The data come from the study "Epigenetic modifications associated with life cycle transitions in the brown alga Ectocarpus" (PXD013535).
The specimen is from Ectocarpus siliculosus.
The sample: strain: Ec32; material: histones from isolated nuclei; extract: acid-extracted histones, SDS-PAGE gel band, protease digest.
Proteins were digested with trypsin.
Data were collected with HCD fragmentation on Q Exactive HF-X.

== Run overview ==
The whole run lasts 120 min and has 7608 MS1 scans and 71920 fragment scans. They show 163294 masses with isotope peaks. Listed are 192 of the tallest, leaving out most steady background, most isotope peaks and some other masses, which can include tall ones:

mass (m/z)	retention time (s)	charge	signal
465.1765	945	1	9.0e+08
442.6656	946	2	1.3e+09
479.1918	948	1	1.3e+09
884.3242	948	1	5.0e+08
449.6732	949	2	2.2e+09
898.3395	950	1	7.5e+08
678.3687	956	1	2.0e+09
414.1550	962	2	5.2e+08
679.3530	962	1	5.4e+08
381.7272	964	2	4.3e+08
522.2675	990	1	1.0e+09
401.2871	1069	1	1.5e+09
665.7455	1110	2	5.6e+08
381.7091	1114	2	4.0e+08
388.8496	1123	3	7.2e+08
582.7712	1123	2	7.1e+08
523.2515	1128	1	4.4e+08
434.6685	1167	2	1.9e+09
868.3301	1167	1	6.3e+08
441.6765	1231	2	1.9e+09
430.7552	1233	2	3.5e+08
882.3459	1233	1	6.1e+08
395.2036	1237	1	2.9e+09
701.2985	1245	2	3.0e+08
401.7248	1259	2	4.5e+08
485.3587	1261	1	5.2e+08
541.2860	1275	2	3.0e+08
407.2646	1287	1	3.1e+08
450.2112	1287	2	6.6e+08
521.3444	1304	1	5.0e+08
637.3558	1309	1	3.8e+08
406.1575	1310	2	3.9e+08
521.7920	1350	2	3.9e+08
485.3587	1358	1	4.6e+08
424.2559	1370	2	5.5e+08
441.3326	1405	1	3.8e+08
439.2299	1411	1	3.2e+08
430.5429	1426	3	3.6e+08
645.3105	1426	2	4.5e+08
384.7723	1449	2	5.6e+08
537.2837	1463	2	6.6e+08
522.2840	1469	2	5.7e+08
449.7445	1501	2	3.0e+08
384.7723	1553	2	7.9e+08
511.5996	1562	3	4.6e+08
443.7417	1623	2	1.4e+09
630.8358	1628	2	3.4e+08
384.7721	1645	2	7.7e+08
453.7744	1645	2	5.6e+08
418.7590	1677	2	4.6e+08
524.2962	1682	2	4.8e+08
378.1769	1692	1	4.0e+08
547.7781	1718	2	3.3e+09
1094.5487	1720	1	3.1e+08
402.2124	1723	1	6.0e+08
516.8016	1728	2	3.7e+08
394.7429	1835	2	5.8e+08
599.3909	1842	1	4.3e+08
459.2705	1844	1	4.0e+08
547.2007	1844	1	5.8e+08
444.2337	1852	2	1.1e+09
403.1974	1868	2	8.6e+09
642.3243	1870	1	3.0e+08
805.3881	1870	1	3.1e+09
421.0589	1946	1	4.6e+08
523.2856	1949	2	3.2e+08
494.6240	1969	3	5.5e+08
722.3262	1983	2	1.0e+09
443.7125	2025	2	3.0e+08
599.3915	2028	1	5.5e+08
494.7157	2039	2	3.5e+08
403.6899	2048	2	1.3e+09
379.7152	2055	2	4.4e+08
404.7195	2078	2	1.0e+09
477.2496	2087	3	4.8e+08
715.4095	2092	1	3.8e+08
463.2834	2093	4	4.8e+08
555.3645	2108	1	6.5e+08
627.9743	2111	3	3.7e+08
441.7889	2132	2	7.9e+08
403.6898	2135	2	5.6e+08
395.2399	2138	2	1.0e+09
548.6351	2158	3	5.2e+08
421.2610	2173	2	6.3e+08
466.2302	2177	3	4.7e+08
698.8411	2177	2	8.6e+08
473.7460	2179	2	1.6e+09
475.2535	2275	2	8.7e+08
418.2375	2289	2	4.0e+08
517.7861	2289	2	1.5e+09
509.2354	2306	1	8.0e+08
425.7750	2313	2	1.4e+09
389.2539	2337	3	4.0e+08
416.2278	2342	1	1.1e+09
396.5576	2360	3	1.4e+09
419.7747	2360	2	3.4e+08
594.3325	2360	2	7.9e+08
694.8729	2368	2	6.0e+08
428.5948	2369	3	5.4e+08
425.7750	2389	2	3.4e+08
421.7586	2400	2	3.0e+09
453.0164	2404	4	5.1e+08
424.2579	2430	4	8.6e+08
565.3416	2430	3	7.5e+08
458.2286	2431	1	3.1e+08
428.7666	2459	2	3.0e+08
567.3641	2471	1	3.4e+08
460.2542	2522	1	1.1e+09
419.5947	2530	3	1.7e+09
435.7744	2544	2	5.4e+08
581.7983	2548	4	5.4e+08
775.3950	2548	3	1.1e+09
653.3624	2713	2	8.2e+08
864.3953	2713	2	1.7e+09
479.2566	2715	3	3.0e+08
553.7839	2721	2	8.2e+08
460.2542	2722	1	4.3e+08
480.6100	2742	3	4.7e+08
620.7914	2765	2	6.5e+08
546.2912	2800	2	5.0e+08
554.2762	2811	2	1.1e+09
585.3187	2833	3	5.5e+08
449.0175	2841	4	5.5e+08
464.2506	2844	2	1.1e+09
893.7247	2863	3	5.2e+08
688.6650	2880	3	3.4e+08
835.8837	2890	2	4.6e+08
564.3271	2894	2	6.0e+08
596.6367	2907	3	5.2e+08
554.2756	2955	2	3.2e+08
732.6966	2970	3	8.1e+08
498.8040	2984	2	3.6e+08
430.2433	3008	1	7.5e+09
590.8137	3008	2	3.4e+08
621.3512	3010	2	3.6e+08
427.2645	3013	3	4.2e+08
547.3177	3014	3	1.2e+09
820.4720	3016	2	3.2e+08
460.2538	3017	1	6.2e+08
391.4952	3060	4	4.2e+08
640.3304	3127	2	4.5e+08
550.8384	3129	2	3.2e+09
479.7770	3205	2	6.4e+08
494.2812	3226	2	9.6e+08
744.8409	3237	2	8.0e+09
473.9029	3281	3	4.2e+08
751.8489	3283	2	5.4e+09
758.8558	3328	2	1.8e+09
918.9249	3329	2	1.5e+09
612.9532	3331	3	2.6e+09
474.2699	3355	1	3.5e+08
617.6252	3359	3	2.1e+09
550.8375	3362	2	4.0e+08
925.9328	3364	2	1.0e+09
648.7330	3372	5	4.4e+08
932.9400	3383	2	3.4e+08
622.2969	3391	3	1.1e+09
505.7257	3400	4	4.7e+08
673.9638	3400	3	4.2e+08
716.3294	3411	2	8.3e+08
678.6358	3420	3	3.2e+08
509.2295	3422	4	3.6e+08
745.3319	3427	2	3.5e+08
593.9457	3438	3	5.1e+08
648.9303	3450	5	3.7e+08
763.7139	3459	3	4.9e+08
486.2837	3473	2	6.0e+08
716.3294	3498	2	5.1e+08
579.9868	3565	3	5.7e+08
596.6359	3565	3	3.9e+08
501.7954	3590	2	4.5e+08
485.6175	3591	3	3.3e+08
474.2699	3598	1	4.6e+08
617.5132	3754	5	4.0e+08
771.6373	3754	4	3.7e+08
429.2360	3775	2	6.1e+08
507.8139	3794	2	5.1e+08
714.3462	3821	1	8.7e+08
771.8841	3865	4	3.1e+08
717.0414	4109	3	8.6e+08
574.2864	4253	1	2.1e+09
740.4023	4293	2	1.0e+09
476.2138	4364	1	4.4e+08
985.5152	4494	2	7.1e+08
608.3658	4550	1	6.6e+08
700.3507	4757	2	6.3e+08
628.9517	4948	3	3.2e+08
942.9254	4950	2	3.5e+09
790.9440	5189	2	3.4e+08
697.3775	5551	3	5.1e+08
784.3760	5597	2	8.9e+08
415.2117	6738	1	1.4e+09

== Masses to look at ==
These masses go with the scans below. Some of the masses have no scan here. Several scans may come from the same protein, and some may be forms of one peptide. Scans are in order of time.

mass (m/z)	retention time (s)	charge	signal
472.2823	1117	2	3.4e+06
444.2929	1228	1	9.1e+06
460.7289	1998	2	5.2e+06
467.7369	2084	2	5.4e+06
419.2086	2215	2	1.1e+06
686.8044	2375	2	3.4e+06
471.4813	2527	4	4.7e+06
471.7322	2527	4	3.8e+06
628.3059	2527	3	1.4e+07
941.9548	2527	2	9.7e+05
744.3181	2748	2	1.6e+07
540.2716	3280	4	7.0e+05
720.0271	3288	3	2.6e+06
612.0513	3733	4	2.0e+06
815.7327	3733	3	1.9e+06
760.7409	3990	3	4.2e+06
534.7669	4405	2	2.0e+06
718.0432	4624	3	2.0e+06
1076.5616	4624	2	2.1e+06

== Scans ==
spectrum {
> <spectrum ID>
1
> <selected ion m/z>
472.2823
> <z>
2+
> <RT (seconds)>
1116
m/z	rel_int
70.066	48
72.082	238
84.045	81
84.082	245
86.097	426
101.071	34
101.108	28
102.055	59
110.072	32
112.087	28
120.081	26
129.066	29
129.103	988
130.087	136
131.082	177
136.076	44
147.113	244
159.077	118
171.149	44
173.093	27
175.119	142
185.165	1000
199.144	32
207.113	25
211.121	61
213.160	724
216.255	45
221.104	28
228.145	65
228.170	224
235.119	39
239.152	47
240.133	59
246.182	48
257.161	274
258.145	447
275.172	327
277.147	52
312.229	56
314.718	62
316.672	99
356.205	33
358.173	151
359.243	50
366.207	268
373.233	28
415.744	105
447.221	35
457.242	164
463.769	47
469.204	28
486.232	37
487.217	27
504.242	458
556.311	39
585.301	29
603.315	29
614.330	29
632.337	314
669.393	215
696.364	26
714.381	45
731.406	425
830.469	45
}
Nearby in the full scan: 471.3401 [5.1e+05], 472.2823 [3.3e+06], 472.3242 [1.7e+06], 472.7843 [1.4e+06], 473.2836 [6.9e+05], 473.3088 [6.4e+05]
Assigned peaks: 147.113 y1+ +K | 275.172 y2+ +Q | 447.221 y4+ +GD | 504.242 y5+ +G | 632.337 y6+ +K | 316.672 y6++ | 731.406 y7+ +V | 366.207 y7++ | 830.469 y8+ +V | 415.744 y8++ | 213.160 b2+ +LV | 312.229 b3+ +V | 669.393 b7+ | 129.103 y1-H2O+ | 130.087 y1-NH3+ | 257.161 y2-H2O+ | 258.145 y2-NH3+ | 486.232 y5-H2O+ | 487.217 y5-NH3+ | 614.330 y6-H2O+ | 714.381 y7-NH3+ | 185.165 a2+ | 463.769 precursor-NH3++ | 171.149 int VV-CO | 199.144 int VV | 228.170 int VK | 358.173 int KGGD | 72.082 immonium V | 84.045 immonium Q-NH3 | 84.082 immonium K-NH3 | 86.097 immonium L/I | 101.071 immonium Q | 101.108 immonium K
Match: LVVKGGDQK
Confidence in the match: 99%
Source protein: Uncharacterized protein (Esi_0209_0036, D7FQW4)

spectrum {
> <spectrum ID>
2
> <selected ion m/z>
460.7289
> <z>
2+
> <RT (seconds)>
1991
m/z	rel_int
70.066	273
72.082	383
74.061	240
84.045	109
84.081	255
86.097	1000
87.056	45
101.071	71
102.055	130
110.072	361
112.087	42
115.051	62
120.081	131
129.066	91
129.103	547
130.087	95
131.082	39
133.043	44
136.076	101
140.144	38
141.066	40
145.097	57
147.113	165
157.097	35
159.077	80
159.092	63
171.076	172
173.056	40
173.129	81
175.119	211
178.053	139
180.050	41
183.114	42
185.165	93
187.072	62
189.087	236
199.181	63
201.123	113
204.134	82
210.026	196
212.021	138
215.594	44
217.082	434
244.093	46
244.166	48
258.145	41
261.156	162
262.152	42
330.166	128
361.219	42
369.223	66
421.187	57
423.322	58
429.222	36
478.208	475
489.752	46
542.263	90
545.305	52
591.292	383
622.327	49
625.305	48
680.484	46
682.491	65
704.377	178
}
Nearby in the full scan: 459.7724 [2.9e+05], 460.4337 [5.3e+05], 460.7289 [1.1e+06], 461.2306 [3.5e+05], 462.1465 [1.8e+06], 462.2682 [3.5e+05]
Assigned peaks: 147.113 y1+ +K | 204.134 y2+ +G | 261.156 y3+ +G | 421.187 y4+ +C[Carbamidomethyl] | 478.208 y5+ +G | 591.292 y6+ +L | 704.377 y7+ +I | 217.082 b2+ +TD | 330.166 b3+ +I | 129.103 y1-H2O+ | 130.087 y1-NH3+ | 74.061 a1+ | 189.087 a2+ | 87.056 int GG-CO | 115.051 int GG | 84.081 immonium K-NH3 | 86.097 immonium L/I | 133.043 immonium C(cam)
Match: TDILGC[Carbamidomethyl]GGK
Confidence in the match: 99%
Source protein: Uncharacterized protein (Esi_0209_0036, D7FQW4)

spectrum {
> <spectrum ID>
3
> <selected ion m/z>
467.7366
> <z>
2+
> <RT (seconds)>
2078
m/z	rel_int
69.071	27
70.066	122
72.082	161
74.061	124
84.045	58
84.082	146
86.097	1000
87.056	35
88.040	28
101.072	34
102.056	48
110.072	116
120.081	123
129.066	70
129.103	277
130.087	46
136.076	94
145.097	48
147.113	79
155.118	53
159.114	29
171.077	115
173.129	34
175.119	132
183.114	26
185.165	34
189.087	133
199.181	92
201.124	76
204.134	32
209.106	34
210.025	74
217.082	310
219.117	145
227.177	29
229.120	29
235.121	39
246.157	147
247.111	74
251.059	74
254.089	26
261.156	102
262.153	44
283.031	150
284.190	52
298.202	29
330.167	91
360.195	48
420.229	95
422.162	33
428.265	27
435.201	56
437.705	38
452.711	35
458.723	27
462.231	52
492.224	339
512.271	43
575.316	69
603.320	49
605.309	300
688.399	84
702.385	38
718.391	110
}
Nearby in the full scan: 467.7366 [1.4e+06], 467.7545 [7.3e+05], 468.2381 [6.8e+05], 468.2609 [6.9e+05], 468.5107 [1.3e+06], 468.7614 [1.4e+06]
Against scan 2, the neutral mass is about 14.02 Da heavier. Recurring here: that scan's b2+, b3+, y1+, y2+ and y3+. Shifted by that mass: that scan's y4+ to 435.201, y5+ to 492.224, y6+ to 605.309, y7+ to 718.391.
Assigned peaks: 147.113 y1+ +K | 204.134 y2+ +G | 261.156 y3+ +G | 435.201 y4+ +C[Propionamide] | 492.224 y5+ +G | 605.309 y6+ +L | 718.391 y7+ +I | 217.082 b2+ +TD | 330.167 b3+ +I | 129.103 y1-H2O+ | 130.087 y1-NH3+ | 74.061 a1+ | 189.087 a2+ | 199.181 int IL-CO | 201.124 int DI-CO | 227.177 int IL | 229.120 int DI | 84.082 immonium K-NH3 | 86.097 immonium L/I | 88.040 immonium D
Match: TDILGC[Propionamide]GGK
Confidence in the match: 90%
Source protein: Uncharacterized protein (Esi_0209_0036, D7FQW4)

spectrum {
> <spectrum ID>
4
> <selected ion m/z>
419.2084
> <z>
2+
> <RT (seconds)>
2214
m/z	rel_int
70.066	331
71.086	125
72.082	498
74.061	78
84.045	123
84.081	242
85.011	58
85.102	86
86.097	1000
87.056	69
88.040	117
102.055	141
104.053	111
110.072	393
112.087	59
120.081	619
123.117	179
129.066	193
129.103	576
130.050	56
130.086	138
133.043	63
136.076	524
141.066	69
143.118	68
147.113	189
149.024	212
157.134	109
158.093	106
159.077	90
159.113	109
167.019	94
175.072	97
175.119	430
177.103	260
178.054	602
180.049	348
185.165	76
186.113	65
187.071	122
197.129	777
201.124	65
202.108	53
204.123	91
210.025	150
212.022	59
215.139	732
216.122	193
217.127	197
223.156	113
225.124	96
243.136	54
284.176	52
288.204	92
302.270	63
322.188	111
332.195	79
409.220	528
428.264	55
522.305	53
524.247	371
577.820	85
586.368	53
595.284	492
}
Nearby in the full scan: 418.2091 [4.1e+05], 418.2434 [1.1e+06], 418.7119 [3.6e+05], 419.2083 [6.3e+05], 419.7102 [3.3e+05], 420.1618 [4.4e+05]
Assigned peaks: 175.119 y1+ +R | 322.188 y2+ +F | 409.220 y3+ +S | 524.247 y4+ +D | 595.284 y5+ +A | 243.136 b2+ +EI | 158.093 y1-NH3+ | 225.124 b2-H2O+ | 102.055 a1+ | 215.139 a2+ | 84.045 immonium E-H2O | 86.097 immonium L/I | 88.040 immonium D | 112.087 immonium R-NH3 | 120.081 immonium F
Match: EIADSFR
Confidence in the match: 98%
Source protein: Uncharacterized protein (Esi_0209_0036, D7FQW4)

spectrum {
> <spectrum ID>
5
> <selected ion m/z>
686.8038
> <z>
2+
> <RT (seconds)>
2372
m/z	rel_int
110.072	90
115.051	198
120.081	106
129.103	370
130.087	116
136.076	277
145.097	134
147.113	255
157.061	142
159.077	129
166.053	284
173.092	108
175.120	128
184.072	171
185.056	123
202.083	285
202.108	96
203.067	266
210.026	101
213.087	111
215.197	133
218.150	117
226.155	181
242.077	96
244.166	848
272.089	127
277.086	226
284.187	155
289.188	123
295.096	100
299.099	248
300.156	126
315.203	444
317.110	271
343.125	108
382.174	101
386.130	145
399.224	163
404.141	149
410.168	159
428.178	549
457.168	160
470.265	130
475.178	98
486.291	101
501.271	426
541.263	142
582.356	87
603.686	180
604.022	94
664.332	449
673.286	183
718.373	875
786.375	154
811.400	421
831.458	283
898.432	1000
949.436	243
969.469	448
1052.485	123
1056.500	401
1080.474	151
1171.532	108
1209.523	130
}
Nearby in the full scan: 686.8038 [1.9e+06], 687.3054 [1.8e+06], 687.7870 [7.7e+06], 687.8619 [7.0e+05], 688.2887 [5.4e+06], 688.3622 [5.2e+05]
Assigned peaks: 147.113 y1+ +K | 244.166 y2+ +P | 315.203 y3+ +A | 501.271 y5+ +GE | 664.332 y6+ +Y | 811.400 y7+ +F | 898.432 y8+ +S | 969.469 y9+ +A | 1056.500 y10+ +S | 1171.532 y11+ +D | 115.051 b2+ +GG | 202.083 b3+ +S | 317.110 b4+ +D | 404.141 b5+ +S | 475.178 b6+ +A | 129.103 y1-H2O+ | 130.087 y1-NH3+ | 226.155 y2-H2O+ | 184.072 b3-H2O+ | 299.099 b4-H2O+ | 386.130 b5-H2O+ | 457.168 b6-H2O+ | 159.077 int SA | 185.056 int SD-H2O | 203.067 int SD | 120.081 immonium F | 136.076 immonium Y
Match: GGSDSASFYGEAPK
Confidence in the match: 99%
Source protein: Uncharacterized protein (Esi_0209_0036, D7FQW4)

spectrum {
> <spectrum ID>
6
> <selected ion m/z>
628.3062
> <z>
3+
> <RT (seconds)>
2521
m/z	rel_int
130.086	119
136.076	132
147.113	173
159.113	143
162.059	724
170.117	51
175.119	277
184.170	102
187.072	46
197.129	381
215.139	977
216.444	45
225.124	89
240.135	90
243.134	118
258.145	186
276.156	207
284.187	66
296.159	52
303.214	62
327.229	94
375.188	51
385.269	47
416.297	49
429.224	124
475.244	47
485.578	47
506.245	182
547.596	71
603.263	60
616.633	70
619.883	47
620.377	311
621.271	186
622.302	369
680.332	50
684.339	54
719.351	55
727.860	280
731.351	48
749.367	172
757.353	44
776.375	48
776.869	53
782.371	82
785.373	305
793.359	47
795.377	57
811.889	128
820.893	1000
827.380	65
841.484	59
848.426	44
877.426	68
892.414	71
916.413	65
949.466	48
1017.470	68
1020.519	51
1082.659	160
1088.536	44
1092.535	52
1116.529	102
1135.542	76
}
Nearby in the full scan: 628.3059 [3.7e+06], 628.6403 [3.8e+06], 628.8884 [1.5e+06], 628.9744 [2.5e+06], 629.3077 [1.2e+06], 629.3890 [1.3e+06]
Assigned peaks: 147.113 y1+ +K | 276.156 y2+ +E | 506.245 y4+ +TE | 621.271 y5+ +D | 749.367 y6+ +K | 375.188 y6++ | 848.426 y7+ +V | 949.466 y8+ +T | 475.244 y8++ | 684.339 y11++ +FRD | 727.860 y12++ +S | 785.373 y13++ +D | 820.893 y14++ +A | 547.596 y14+++ | 877.426 y15++ +I | 243.134 b2+ +EI | 130.086 y1-NH3+ | 258.145 y2-H2O+ | 603.263 y5-H2O+ | 731.351 y6-H2O+ | 719.351 y12-NH3++ | 776.375 y13-H2O++ | 776.869 y13-NH3++ | 811.889 y14-H2O++ | 225.124 b2-H2O+ | 296.159 b3-H2O+ | 916.413 b8-H2O+ | 1017.470 b9-H2O+ | 1116.529 b10-H2O+ | 680.332 b12-H2O++ | 795.377 b14-H2O++ | 215.139 a2+ | 622.302 precursor-H2O+++ | 187.072 int AD
Match: EIADSFRDTVKDTEEK
Confidence in the match: 99%
Source protein: Uncharacterized protein (Esi_0209_0036, D7FQW4)

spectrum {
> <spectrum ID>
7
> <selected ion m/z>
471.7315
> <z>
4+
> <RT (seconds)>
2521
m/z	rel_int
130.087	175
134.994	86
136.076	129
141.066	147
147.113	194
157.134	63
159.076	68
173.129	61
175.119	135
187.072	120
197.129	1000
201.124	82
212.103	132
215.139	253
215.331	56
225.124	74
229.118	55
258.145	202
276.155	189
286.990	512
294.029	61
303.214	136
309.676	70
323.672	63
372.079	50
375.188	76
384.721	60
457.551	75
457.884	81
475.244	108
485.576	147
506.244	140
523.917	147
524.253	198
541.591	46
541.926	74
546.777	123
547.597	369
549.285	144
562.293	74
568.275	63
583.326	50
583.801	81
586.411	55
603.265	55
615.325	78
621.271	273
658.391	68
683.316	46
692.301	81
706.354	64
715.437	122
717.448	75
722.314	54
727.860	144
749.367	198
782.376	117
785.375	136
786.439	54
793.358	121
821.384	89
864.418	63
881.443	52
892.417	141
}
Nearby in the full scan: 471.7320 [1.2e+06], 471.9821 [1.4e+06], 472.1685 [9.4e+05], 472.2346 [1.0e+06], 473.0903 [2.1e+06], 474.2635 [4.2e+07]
Assigned peaks: 147.113 y1+ +K | 276.155 y2+ +E | 506.244 y4+ +TE | 621.271 y5+ +D | 749.367 y6+ +K | 375.188 y6++ | 475.244 y8++ +TV | 727.860 y12++ | 485.576 y12+++ | 785.375 y13++ +D | 523.917 y13+++ | 547.597 y14+++ +A | 130.087 y1-NH3+ | 258.145 y2-H2O+ | 603.265 y5-H2O+ | 225.124 b2-H2O+ | 215.139 a2+ | 524.253 y13+++ isotope
Match: EIADSFRDTVKDTEEK via the M+1 peak
Confidence in the match: 99%
Source protein: Uncharacterized protein (Esi_0209_0036, D7FQW4)

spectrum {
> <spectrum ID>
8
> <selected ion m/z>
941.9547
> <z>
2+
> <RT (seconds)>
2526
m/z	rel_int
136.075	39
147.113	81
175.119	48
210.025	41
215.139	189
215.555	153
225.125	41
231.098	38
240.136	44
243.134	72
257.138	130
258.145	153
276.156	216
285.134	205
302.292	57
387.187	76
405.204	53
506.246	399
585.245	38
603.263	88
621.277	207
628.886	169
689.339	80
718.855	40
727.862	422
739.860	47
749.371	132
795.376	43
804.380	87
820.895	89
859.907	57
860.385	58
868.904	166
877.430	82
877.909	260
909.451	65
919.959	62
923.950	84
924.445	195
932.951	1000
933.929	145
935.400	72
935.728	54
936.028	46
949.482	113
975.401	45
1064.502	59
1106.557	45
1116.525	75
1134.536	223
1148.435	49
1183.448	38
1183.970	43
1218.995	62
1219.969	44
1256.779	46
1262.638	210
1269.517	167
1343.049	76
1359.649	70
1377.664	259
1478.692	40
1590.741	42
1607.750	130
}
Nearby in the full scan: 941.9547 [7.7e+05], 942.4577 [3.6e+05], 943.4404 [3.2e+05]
The same neutral mass as scan 6, in a different charge state and at about the same time. The peaks in common include scan 6's y2+, y4+, y5+, y6+, y8+, y12++, y14++ and y15++.
Assigned peaks: 147.113 y1+ +K | 276.156 y2+ +E | 405.204 y3+ +E | 506.246 y4+ +T | 621.277 y5+ +D | 749.371 y6+ +K | 949.482 y8+ +TV | 1064.502 y9+ +D | 727.862 y12++ +SFR | 820.895 y14++ +AD | 877.430 y15++ +I | 243.134 b2+ +EI | 1134.536 b10+ | 1262.638 b11+ +K | 1377.664 b12+ +D | 689.339 b12++ | 1478.692 b13+ +T | 739.860 b13++ | 1607.750 b14+ +E | 804.380 b14++ | 868.904 b15++ +E | 258.145 y2-H2O+ | 387.187 y3-H2O+ | 603.263 y5-H2O+ | 718.855 y12-H2O++ | 225.125 b2-H2O+ | 1116.525 b10-H2O+ | 1359.649 b12-H2O+ | 1590.741 b14-NH3+ | 795.376 b14-H2O++ | 859.907 b15-H2O++ | 860.385 b15-NH3++ | 215.139 a2+ | 932.951 precursor-H2O++ | 231.098 int TE
Match: EIADSFRDTVKDTEEK
Confidence in the match: 99%
Source protein: Uncharacterized protein (Esi_0209_0036, D7FQW4)

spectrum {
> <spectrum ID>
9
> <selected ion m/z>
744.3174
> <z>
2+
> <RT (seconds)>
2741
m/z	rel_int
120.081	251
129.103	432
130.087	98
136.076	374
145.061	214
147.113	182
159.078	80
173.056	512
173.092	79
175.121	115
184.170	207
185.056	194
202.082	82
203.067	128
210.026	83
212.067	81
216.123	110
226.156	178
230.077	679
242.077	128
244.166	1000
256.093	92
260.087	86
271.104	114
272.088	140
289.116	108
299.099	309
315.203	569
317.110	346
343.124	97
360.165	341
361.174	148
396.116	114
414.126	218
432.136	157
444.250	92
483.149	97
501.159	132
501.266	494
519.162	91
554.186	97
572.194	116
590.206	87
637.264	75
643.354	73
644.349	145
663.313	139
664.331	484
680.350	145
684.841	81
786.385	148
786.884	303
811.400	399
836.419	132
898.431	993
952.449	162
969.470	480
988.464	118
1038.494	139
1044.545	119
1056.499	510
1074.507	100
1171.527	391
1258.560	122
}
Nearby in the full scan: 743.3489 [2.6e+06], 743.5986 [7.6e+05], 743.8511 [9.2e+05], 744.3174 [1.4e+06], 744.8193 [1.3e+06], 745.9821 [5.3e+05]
Relative to scan 5, this peptide measures about 115.03 Da heavier. The peaks in common include scan 5's y3+, y5+, y6+, y7+, y8+, y9+, y10+ and y11+. Moved by the same mass: scan 5's b2+ to 230.077 (b3+ here), b3+ to 317.110 (b4+ here), b4+ to 432.136 (b5+ here), b6+ to 590.206 (b7+ here).
Assigned peaks: 147.113 y1+ +K | 244.166 y2+ +P | 315.203 y3+ +A | 444.250 y4+ +E | 501.266 y5+ +G | 664.331 y6+ +Y | 811.400 y7+ +F | 898.431 y8+ +S | 969.470 y9+ +A | 1056.499 y10+ +S | 1171.527 y11+ +D | 1258.560 y12+ +S | 173.056 b2+ +DG | 230.077 b3+ +G | 317.110 b4+ +S | 432.136 b5+ +D | 590.206 b7+ +SA | 129.103 y1-H2O+ | 130.087 y1-NH3+ | 226.156 y2-H2O+ | 952.449 y9-NH3+ | 1038.494 y10-H2O+ | 212.067 b3-H2O+ | 299.099 b4-H2O+ | 414.126 b5-H2O+ | 501.159 b6-H2O+ | 572.194 b7-H2O+ | 145.061 a2+ | 202.082 a3+ | 289.116 a4+ | 159.078 int SA | 185.056 int SD-H2O | 203.067 int SD | 242.077 int GSD-H2O | 260.087 int GSD | 120.081 immonium F | 136.076 immonium Y
Match: DGGSDSASFYGEAPK
Confidence in the match: 99%
Source protein: Uncharacterized protein (Esi_0209_0036, D7FQW4)

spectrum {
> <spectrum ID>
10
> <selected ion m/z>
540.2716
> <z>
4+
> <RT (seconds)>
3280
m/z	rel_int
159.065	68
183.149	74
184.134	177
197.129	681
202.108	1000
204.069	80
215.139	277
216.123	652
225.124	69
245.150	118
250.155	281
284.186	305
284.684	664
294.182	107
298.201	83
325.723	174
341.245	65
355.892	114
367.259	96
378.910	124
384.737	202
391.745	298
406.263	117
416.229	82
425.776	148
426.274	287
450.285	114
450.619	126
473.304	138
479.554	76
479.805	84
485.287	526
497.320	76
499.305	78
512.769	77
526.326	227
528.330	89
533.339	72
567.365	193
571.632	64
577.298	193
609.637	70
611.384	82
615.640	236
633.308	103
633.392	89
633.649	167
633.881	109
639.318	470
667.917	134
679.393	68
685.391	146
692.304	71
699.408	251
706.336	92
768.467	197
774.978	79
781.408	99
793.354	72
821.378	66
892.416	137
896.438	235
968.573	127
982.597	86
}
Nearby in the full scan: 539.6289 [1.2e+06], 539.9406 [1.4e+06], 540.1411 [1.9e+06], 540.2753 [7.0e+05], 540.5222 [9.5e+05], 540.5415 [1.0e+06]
Compared with scan 6, the neutral mass is about 275.16 Da heavier. Shifted by that mass, divided by the ion's charge: that scan's y4+ to 781.408 (y6+ here), y5+ to 896.438 (y7+ here), y6++ to 512.769 (y8++ here), y14+++ to 639.318 (y16+++ here).
Assigned peaks: 294.182 y2+ +FK | 781.408 y6+ | 896.438 y7+ +D | 512.769 y8++ +K | 577.298 y14+++ | 615.640 y15+++ +D | 639.318 y16+++ +A | 225.124 b2-H2O+ | 215.139 a2+
Match: EIADSFRDTVKDTEEKFK
Confidence in the match: 90%
Source protein: Uncharacterized protein (Esi_0209_0036, D7FQW4)

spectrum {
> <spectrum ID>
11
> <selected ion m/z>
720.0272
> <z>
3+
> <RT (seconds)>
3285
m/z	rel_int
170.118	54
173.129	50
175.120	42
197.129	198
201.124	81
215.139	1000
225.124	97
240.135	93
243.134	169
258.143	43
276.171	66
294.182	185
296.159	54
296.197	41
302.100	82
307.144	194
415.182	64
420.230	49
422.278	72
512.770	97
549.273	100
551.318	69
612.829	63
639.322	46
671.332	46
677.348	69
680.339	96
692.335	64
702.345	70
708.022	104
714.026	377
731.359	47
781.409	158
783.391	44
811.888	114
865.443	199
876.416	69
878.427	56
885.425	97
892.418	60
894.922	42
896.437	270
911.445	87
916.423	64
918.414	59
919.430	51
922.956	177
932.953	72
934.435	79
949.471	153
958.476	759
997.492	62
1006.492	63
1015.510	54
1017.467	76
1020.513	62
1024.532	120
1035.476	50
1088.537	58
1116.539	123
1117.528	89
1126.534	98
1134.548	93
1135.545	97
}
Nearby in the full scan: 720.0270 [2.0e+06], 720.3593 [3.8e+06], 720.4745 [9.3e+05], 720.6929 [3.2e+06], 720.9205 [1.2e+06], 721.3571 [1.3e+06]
The same neutral mass as scan 10, at another charge and at about the same time. Shared peaks include scan 10's y2+, y6+, y7+, y8++ and y16+++.
Assigned peaks: 294.182 y2+ +FK | 422.278 y3+ +K | 551.318 y4+ +E | 781.409 y6+ +TE | 896.437 y7+ +D | 1024.532 y8+ +K | 512.770 y8++ | 612.829 y10++ +TV | 865.443 y14++ | 922.956 y15++ +D | 958.476 y16++ +A | 639.322 y16+++ | 243.134 b2+ +EI | 934.435 b8+ | 1035.476 b9+ +T | 1134.548 b10+ +V | 932.953 b16++ | 1006.492 b17++ +F | 276.171 y2-H2O+ | 878.427 y7-H2O+ | 949.471 y16-H2O++ | 225.124 b2-H2O+ | 296.159 b3-H2O+ | 916.423 b8-H2O+ | 1017.467 b9-H2O+ | 1116.539 b10-H2O+ | 1117.528 b10-NH3+ | 215.139 a2+ | 714.026 precursor-H2O+++ | 173.129 int TV-CO | 201.124 int TV | 240.135 int EK-H2O | 258.143 int EK | 1135.545 b10+ isotope
Match: EIADSFRDTVKDTEEKFK
Confidence in the match: 99%
Source protein: Uncharacterized protein (Esi_0209_0036, D7FQW4)

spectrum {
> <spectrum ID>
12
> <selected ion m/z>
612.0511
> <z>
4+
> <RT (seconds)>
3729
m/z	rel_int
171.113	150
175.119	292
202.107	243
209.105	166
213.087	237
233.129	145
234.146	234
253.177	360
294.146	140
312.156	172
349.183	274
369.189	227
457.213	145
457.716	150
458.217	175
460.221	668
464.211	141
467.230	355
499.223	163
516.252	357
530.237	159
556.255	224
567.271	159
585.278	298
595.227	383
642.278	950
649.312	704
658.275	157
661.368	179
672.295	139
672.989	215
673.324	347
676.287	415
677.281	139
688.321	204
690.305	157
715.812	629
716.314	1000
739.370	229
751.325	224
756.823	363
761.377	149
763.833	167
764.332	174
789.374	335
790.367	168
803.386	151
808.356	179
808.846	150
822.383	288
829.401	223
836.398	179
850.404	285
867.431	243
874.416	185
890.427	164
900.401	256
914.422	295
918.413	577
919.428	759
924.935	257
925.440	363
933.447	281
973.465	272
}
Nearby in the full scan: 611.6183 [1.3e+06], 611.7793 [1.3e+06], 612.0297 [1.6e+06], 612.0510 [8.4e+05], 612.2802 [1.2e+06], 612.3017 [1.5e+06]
Assigned peaks: 234.146 y2+ +SK | 850.404 y7+ | 874.416 y14++ | 924.935 y15++ +T | 973.465 y16++ +P | 649.312 y16+++ | 672.989 y17+++ +A | 213.087 b2-H2O+ | 312.156 b3-H2O+ | 673.324 y17+++ isotope | 925.440 y15++ isotope
Match: ETVVAPTNEDRFHVGPFWESK
Confidence in the match: 90%
Source protein: Uncharacterized protein (Esi_0209_0036, D7FQW4)
Likely also present: AHYTGWLNAFGDEDGAKFDSSR, charge 4, m/z 611.78; its peaks: 175.119 y1+ | 209.105 b2+ | 349.183 y3+ | 464.211 y4+ | 530.237 b5+ | 716.314 b6+ | 739.370 y6+ | 829.401 b7+ | 867.431 y8+

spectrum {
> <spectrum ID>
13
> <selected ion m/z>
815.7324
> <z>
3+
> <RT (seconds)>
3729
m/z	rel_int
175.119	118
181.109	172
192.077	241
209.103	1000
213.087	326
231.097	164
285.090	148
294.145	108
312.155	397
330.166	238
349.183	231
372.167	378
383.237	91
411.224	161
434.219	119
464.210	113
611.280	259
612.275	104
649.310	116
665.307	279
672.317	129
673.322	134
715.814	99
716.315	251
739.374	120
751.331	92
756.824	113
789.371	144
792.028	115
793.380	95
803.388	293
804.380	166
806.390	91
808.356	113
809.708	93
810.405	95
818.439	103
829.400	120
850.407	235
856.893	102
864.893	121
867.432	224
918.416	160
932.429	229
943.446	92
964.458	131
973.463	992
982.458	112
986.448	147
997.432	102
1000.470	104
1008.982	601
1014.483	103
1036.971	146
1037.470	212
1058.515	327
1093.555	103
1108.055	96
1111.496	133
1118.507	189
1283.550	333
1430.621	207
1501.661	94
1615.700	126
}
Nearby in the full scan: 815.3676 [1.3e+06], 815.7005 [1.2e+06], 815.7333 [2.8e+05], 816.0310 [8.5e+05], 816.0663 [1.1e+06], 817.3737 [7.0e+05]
Assigned peaks: 793.380 y6+ | 850.407 y7+ +G | 973.463 y16++ | 1008.982 y17++ +A | 1058.515 y18++ +V | 1108.055 y19++ +V | 231.097 b2+ +ET | 330.166 b3+ +V | 964.458 y16-H2O++ | 1000.470 y17-NH3++ | 213.087 b2-H2O+ | 312.155 b3-H2O+ | 411.224 b4-H2O+
Match: ETVVAPTNEDRFHVGPFWESK
Confidence in the match: 90%
Source protein: Uncharacterized protein (Esi_0209_0036, D7FQW4)
Likely also present: AHYTGWLNAFGDEDGAKFDSSR, charge 3, m/z 815.37; its peaks: 175.119 y1+ | 209.103 b2+ | 349.183 y3+ | 372.167 b3+ | 464.210 y4+ | 611.280 y5+ | 716.315 b6+ | 739.374 y6+ | 810.405 y7+ | 829.400 b7+ | 867.432 y8+ | 943.446 b8+ | 982.458 y9+ | 1014.483 b9+ | 1111.496 y10+ | 1283.550 y12+ | 1430.621 y13+ | 1501.661 y14+ | 1615.700 y15+

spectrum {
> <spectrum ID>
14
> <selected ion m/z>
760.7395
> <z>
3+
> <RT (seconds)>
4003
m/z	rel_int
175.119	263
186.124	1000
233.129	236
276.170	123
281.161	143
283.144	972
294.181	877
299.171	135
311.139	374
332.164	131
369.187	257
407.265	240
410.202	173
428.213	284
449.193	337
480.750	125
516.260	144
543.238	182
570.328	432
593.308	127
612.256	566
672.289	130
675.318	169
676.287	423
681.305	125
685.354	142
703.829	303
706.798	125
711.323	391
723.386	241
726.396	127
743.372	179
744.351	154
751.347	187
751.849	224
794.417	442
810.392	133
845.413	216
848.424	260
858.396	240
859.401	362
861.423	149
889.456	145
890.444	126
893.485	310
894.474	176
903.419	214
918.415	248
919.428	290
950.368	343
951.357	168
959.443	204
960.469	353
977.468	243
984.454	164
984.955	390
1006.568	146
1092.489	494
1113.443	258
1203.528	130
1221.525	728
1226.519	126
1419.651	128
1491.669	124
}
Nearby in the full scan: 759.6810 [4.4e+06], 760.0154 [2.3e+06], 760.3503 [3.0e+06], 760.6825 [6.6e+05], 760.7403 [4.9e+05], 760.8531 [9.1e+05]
Assigned peaks: 175.119 y1+ +R | 723.386 y6+ | 794.417 y7+ +A | 893.485 y8+ +V | 1006.568 y9+ +L | 726.396 b7+ | 889.456 b8+ +Y | 480.750 b9++ +A | 593.308 b12-H2O++
Match: KVNQNAAYAVSGALVAAQYVSR
Confidence in the match: 90%
Source protein: Uncharacterized protein (Esi_0209_0036, D7FQW4)

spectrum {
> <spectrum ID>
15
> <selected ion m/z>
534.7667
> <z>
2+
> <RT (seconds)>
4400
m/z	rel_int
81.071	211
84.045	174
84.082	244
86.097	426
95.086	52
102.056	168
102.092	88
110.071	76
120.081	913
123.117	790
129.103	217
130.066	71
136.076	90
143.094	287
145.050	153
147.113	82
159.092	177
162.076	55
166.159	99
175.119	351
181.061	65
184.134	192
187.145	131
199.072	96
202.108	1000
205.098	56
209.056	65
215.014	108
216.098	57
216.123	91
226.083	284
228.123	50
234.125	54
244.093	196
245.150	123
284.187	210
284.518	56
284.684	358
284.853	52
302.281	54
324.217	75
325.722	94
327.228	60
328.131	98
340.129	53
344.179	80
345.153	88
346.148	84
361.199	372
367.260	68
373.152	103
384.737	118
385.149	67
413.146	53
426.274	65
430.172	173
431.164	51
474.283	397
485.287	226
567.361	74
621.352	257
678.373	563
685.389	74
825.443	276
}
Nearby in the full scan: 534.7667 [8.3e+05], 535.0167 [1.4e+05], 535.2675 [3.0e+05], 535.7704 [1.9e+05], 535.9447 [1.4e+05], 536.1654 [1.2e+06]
Assigned peaks: 175.119 y1+ +R | 361.199 y2+ +W | 474.283 y3+ +I | 621.352 y4+ +F | 678.373 y5+ +G | 825.443 y6+ +F | 244.093 b2+ +EN | 226.083 b2-H2O+ | 373.152 b3-H2O+ | 430.172 b4-H2O+ | 102.056 a1+ | 216.098 a2+ | 205.098 int FG | 84.045 immonium E-H2O | 86.097 immonium L/I | 120.081 immonium F | 159.092 immonium W
Match: ENFGFIWR
Confidence in the match: 99%
Source protein: Uncharacterized protein (Esi_0209_0036, D7FQW4)

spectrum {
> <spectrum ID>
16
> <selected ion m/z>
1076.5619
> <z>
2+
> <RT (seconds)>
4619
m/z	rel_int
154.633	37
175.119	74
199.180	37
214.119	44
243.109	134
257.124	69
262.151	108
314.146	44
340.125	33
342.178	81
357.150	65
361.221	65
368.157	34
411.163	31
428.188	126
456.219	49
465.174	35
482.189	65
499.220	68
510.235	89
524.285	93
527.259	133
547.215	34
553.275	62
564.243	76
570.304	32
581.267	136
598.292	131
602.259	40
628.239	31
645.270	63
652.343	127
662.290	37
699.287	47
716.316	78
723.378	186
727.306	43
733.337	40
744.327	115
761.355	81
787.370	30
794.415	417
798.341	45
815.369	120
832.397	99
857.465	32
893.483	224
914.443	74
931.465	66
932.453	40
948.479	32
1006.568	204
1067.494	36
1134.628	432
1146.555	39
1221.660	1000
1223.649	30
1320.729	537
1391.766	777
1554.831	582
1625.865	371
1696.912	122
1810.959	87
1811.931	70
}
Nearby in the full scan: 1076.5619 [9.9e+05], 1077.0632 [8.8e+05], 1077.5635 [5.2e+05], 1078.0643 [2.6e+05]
Relative to scan 14, the neutral mass is about 128.09 Da lighter. Shared peaks include that scan's y1+, y6+, y7+, y8+ and y9+. Moved by the same mass: that scan's b8+ to 761.355 (b7+ here).
Assigned peaks: 175.119 y1+ +R | 262.151 y2+ +S | 361.221 y3+ +V | 524.285 y4+ +Y | 652.343 y5+ +Q | 723.378 y6+ +A | 794.415 y7+ +A | 893.483 y8+ +V | 1006.568 y9+ +L | 1134.628 y11+ +GA | 1221.660 y12+ +S | 1320.729 y13+ +V | 1391.766 y14+ +A | 1554.831 y15+ +Y | 1625.865 y16+ +A | 1696.912 y17+ +A | 1810.959 y18+ +N | 214.119 b2+ +VN | 342.178 b3+ +Q | 456.219 b4+ +N | 527.259 b5+ +A | 598.292 b6+ +A | 761.355 b7+ +Y | 832.397 b8+ +A | 931.465 b9+ +V | 1146.555 b12+ +SGA | 510.235 b5-NH3+ | 581.267 b6-NH3+ | 744.327 b7-NH3+ | 815.369 b8-NH3+ | 914.443 b9-NH3+ | 570.304 a6+ | 243.109 int NQ | 257.124 int NAA | 314.146 int QNA | 357.150 int NQN | 428.188 int NQNA
Match: VNQNAAYAVSGALVAAQYVSR
Confidence in the match: 99%
Source protein: Uncharacterized protein (Esi_0209_0036, D7FQW4)

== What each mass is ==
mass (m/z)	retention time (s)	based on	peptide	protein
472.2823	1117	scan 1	LVVKGGDQK	Uncharacterized protein (D7FQW4)
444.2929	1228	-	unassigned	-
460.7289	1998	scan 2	TDILGC[Carbamidomethyl]GGK	Uncharacterized protein (D7FQW4)
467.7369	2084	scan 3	TDILGC[Propionamide]GGK	Uncharacterized protein (D7FQW4)
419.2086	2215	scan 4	EIADSFR	Uncharacterized protein (D7FQW4)
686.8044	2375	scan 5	GGSDSASFYGEAPK	Uncharacterized protein (D7FQW4)
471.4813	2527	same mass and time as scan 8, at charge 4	EIADSFRDTVKDTEEK	Uncharacterized protein (D7FQW4)
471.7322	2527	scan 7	EIADSFRDTVKDTEEK via the M+1 peak	Uncharacterized protein (D7FQW4)
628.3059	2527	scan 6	EIADSFRDTVKDTEEK	Uncharacterized protein (D7FQW4)
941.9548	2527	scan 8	EIADSFRDTVKDTEEK	Uncharacterized protein (D7FQW4)
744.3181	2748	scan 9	DGGSDSASFYGEAPK	Uncharacterized protein (D7FQW4)
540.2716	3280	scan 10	EIADSFRDTVKDTEEKFK	Uncharacterized protein (D7FQW4)
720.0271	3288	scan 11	EIADSFRDTVKDTEEKFK	Uncharacterized protein (D7FQW4)
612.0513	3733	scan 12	ETVVAPTNEDRFHVGPFWESK	Uncharacterized protein (D7FQW4)
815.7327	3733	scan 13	ETVVAPTNEDRFHVGPFWESK	Uncharacterized protein (D7FQW4)
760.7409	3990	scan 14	KVNQNAAYAVSGALVAAQYVSR	Uncharacterized protein (D7FQW4)
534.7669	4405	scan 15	ENFGFIWR	Uncharacterized protein (D7FQW4)
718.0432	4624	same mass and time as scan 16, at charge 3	VNQNAAYAVSGALVAAQYVSR	Uncharacterized protein (D7FQW4)
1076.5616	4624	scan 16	VNQNAAYAVSGALVAAQYVSR	Uncharacterized protein (D7FQW4)

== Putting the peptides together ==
- Scans 1, 2, 3, 4, 5, 6, 7, 8, 9, 10, 11, 12, 13, 14, 15 and 16: 11 peptides of Uncharacterized protein (Esi_0209_0036, D7FQW4). These scans cover residues 31-39, 46-60, 67-84, 87-107, 128-158 and 175-182 of its 214 residues.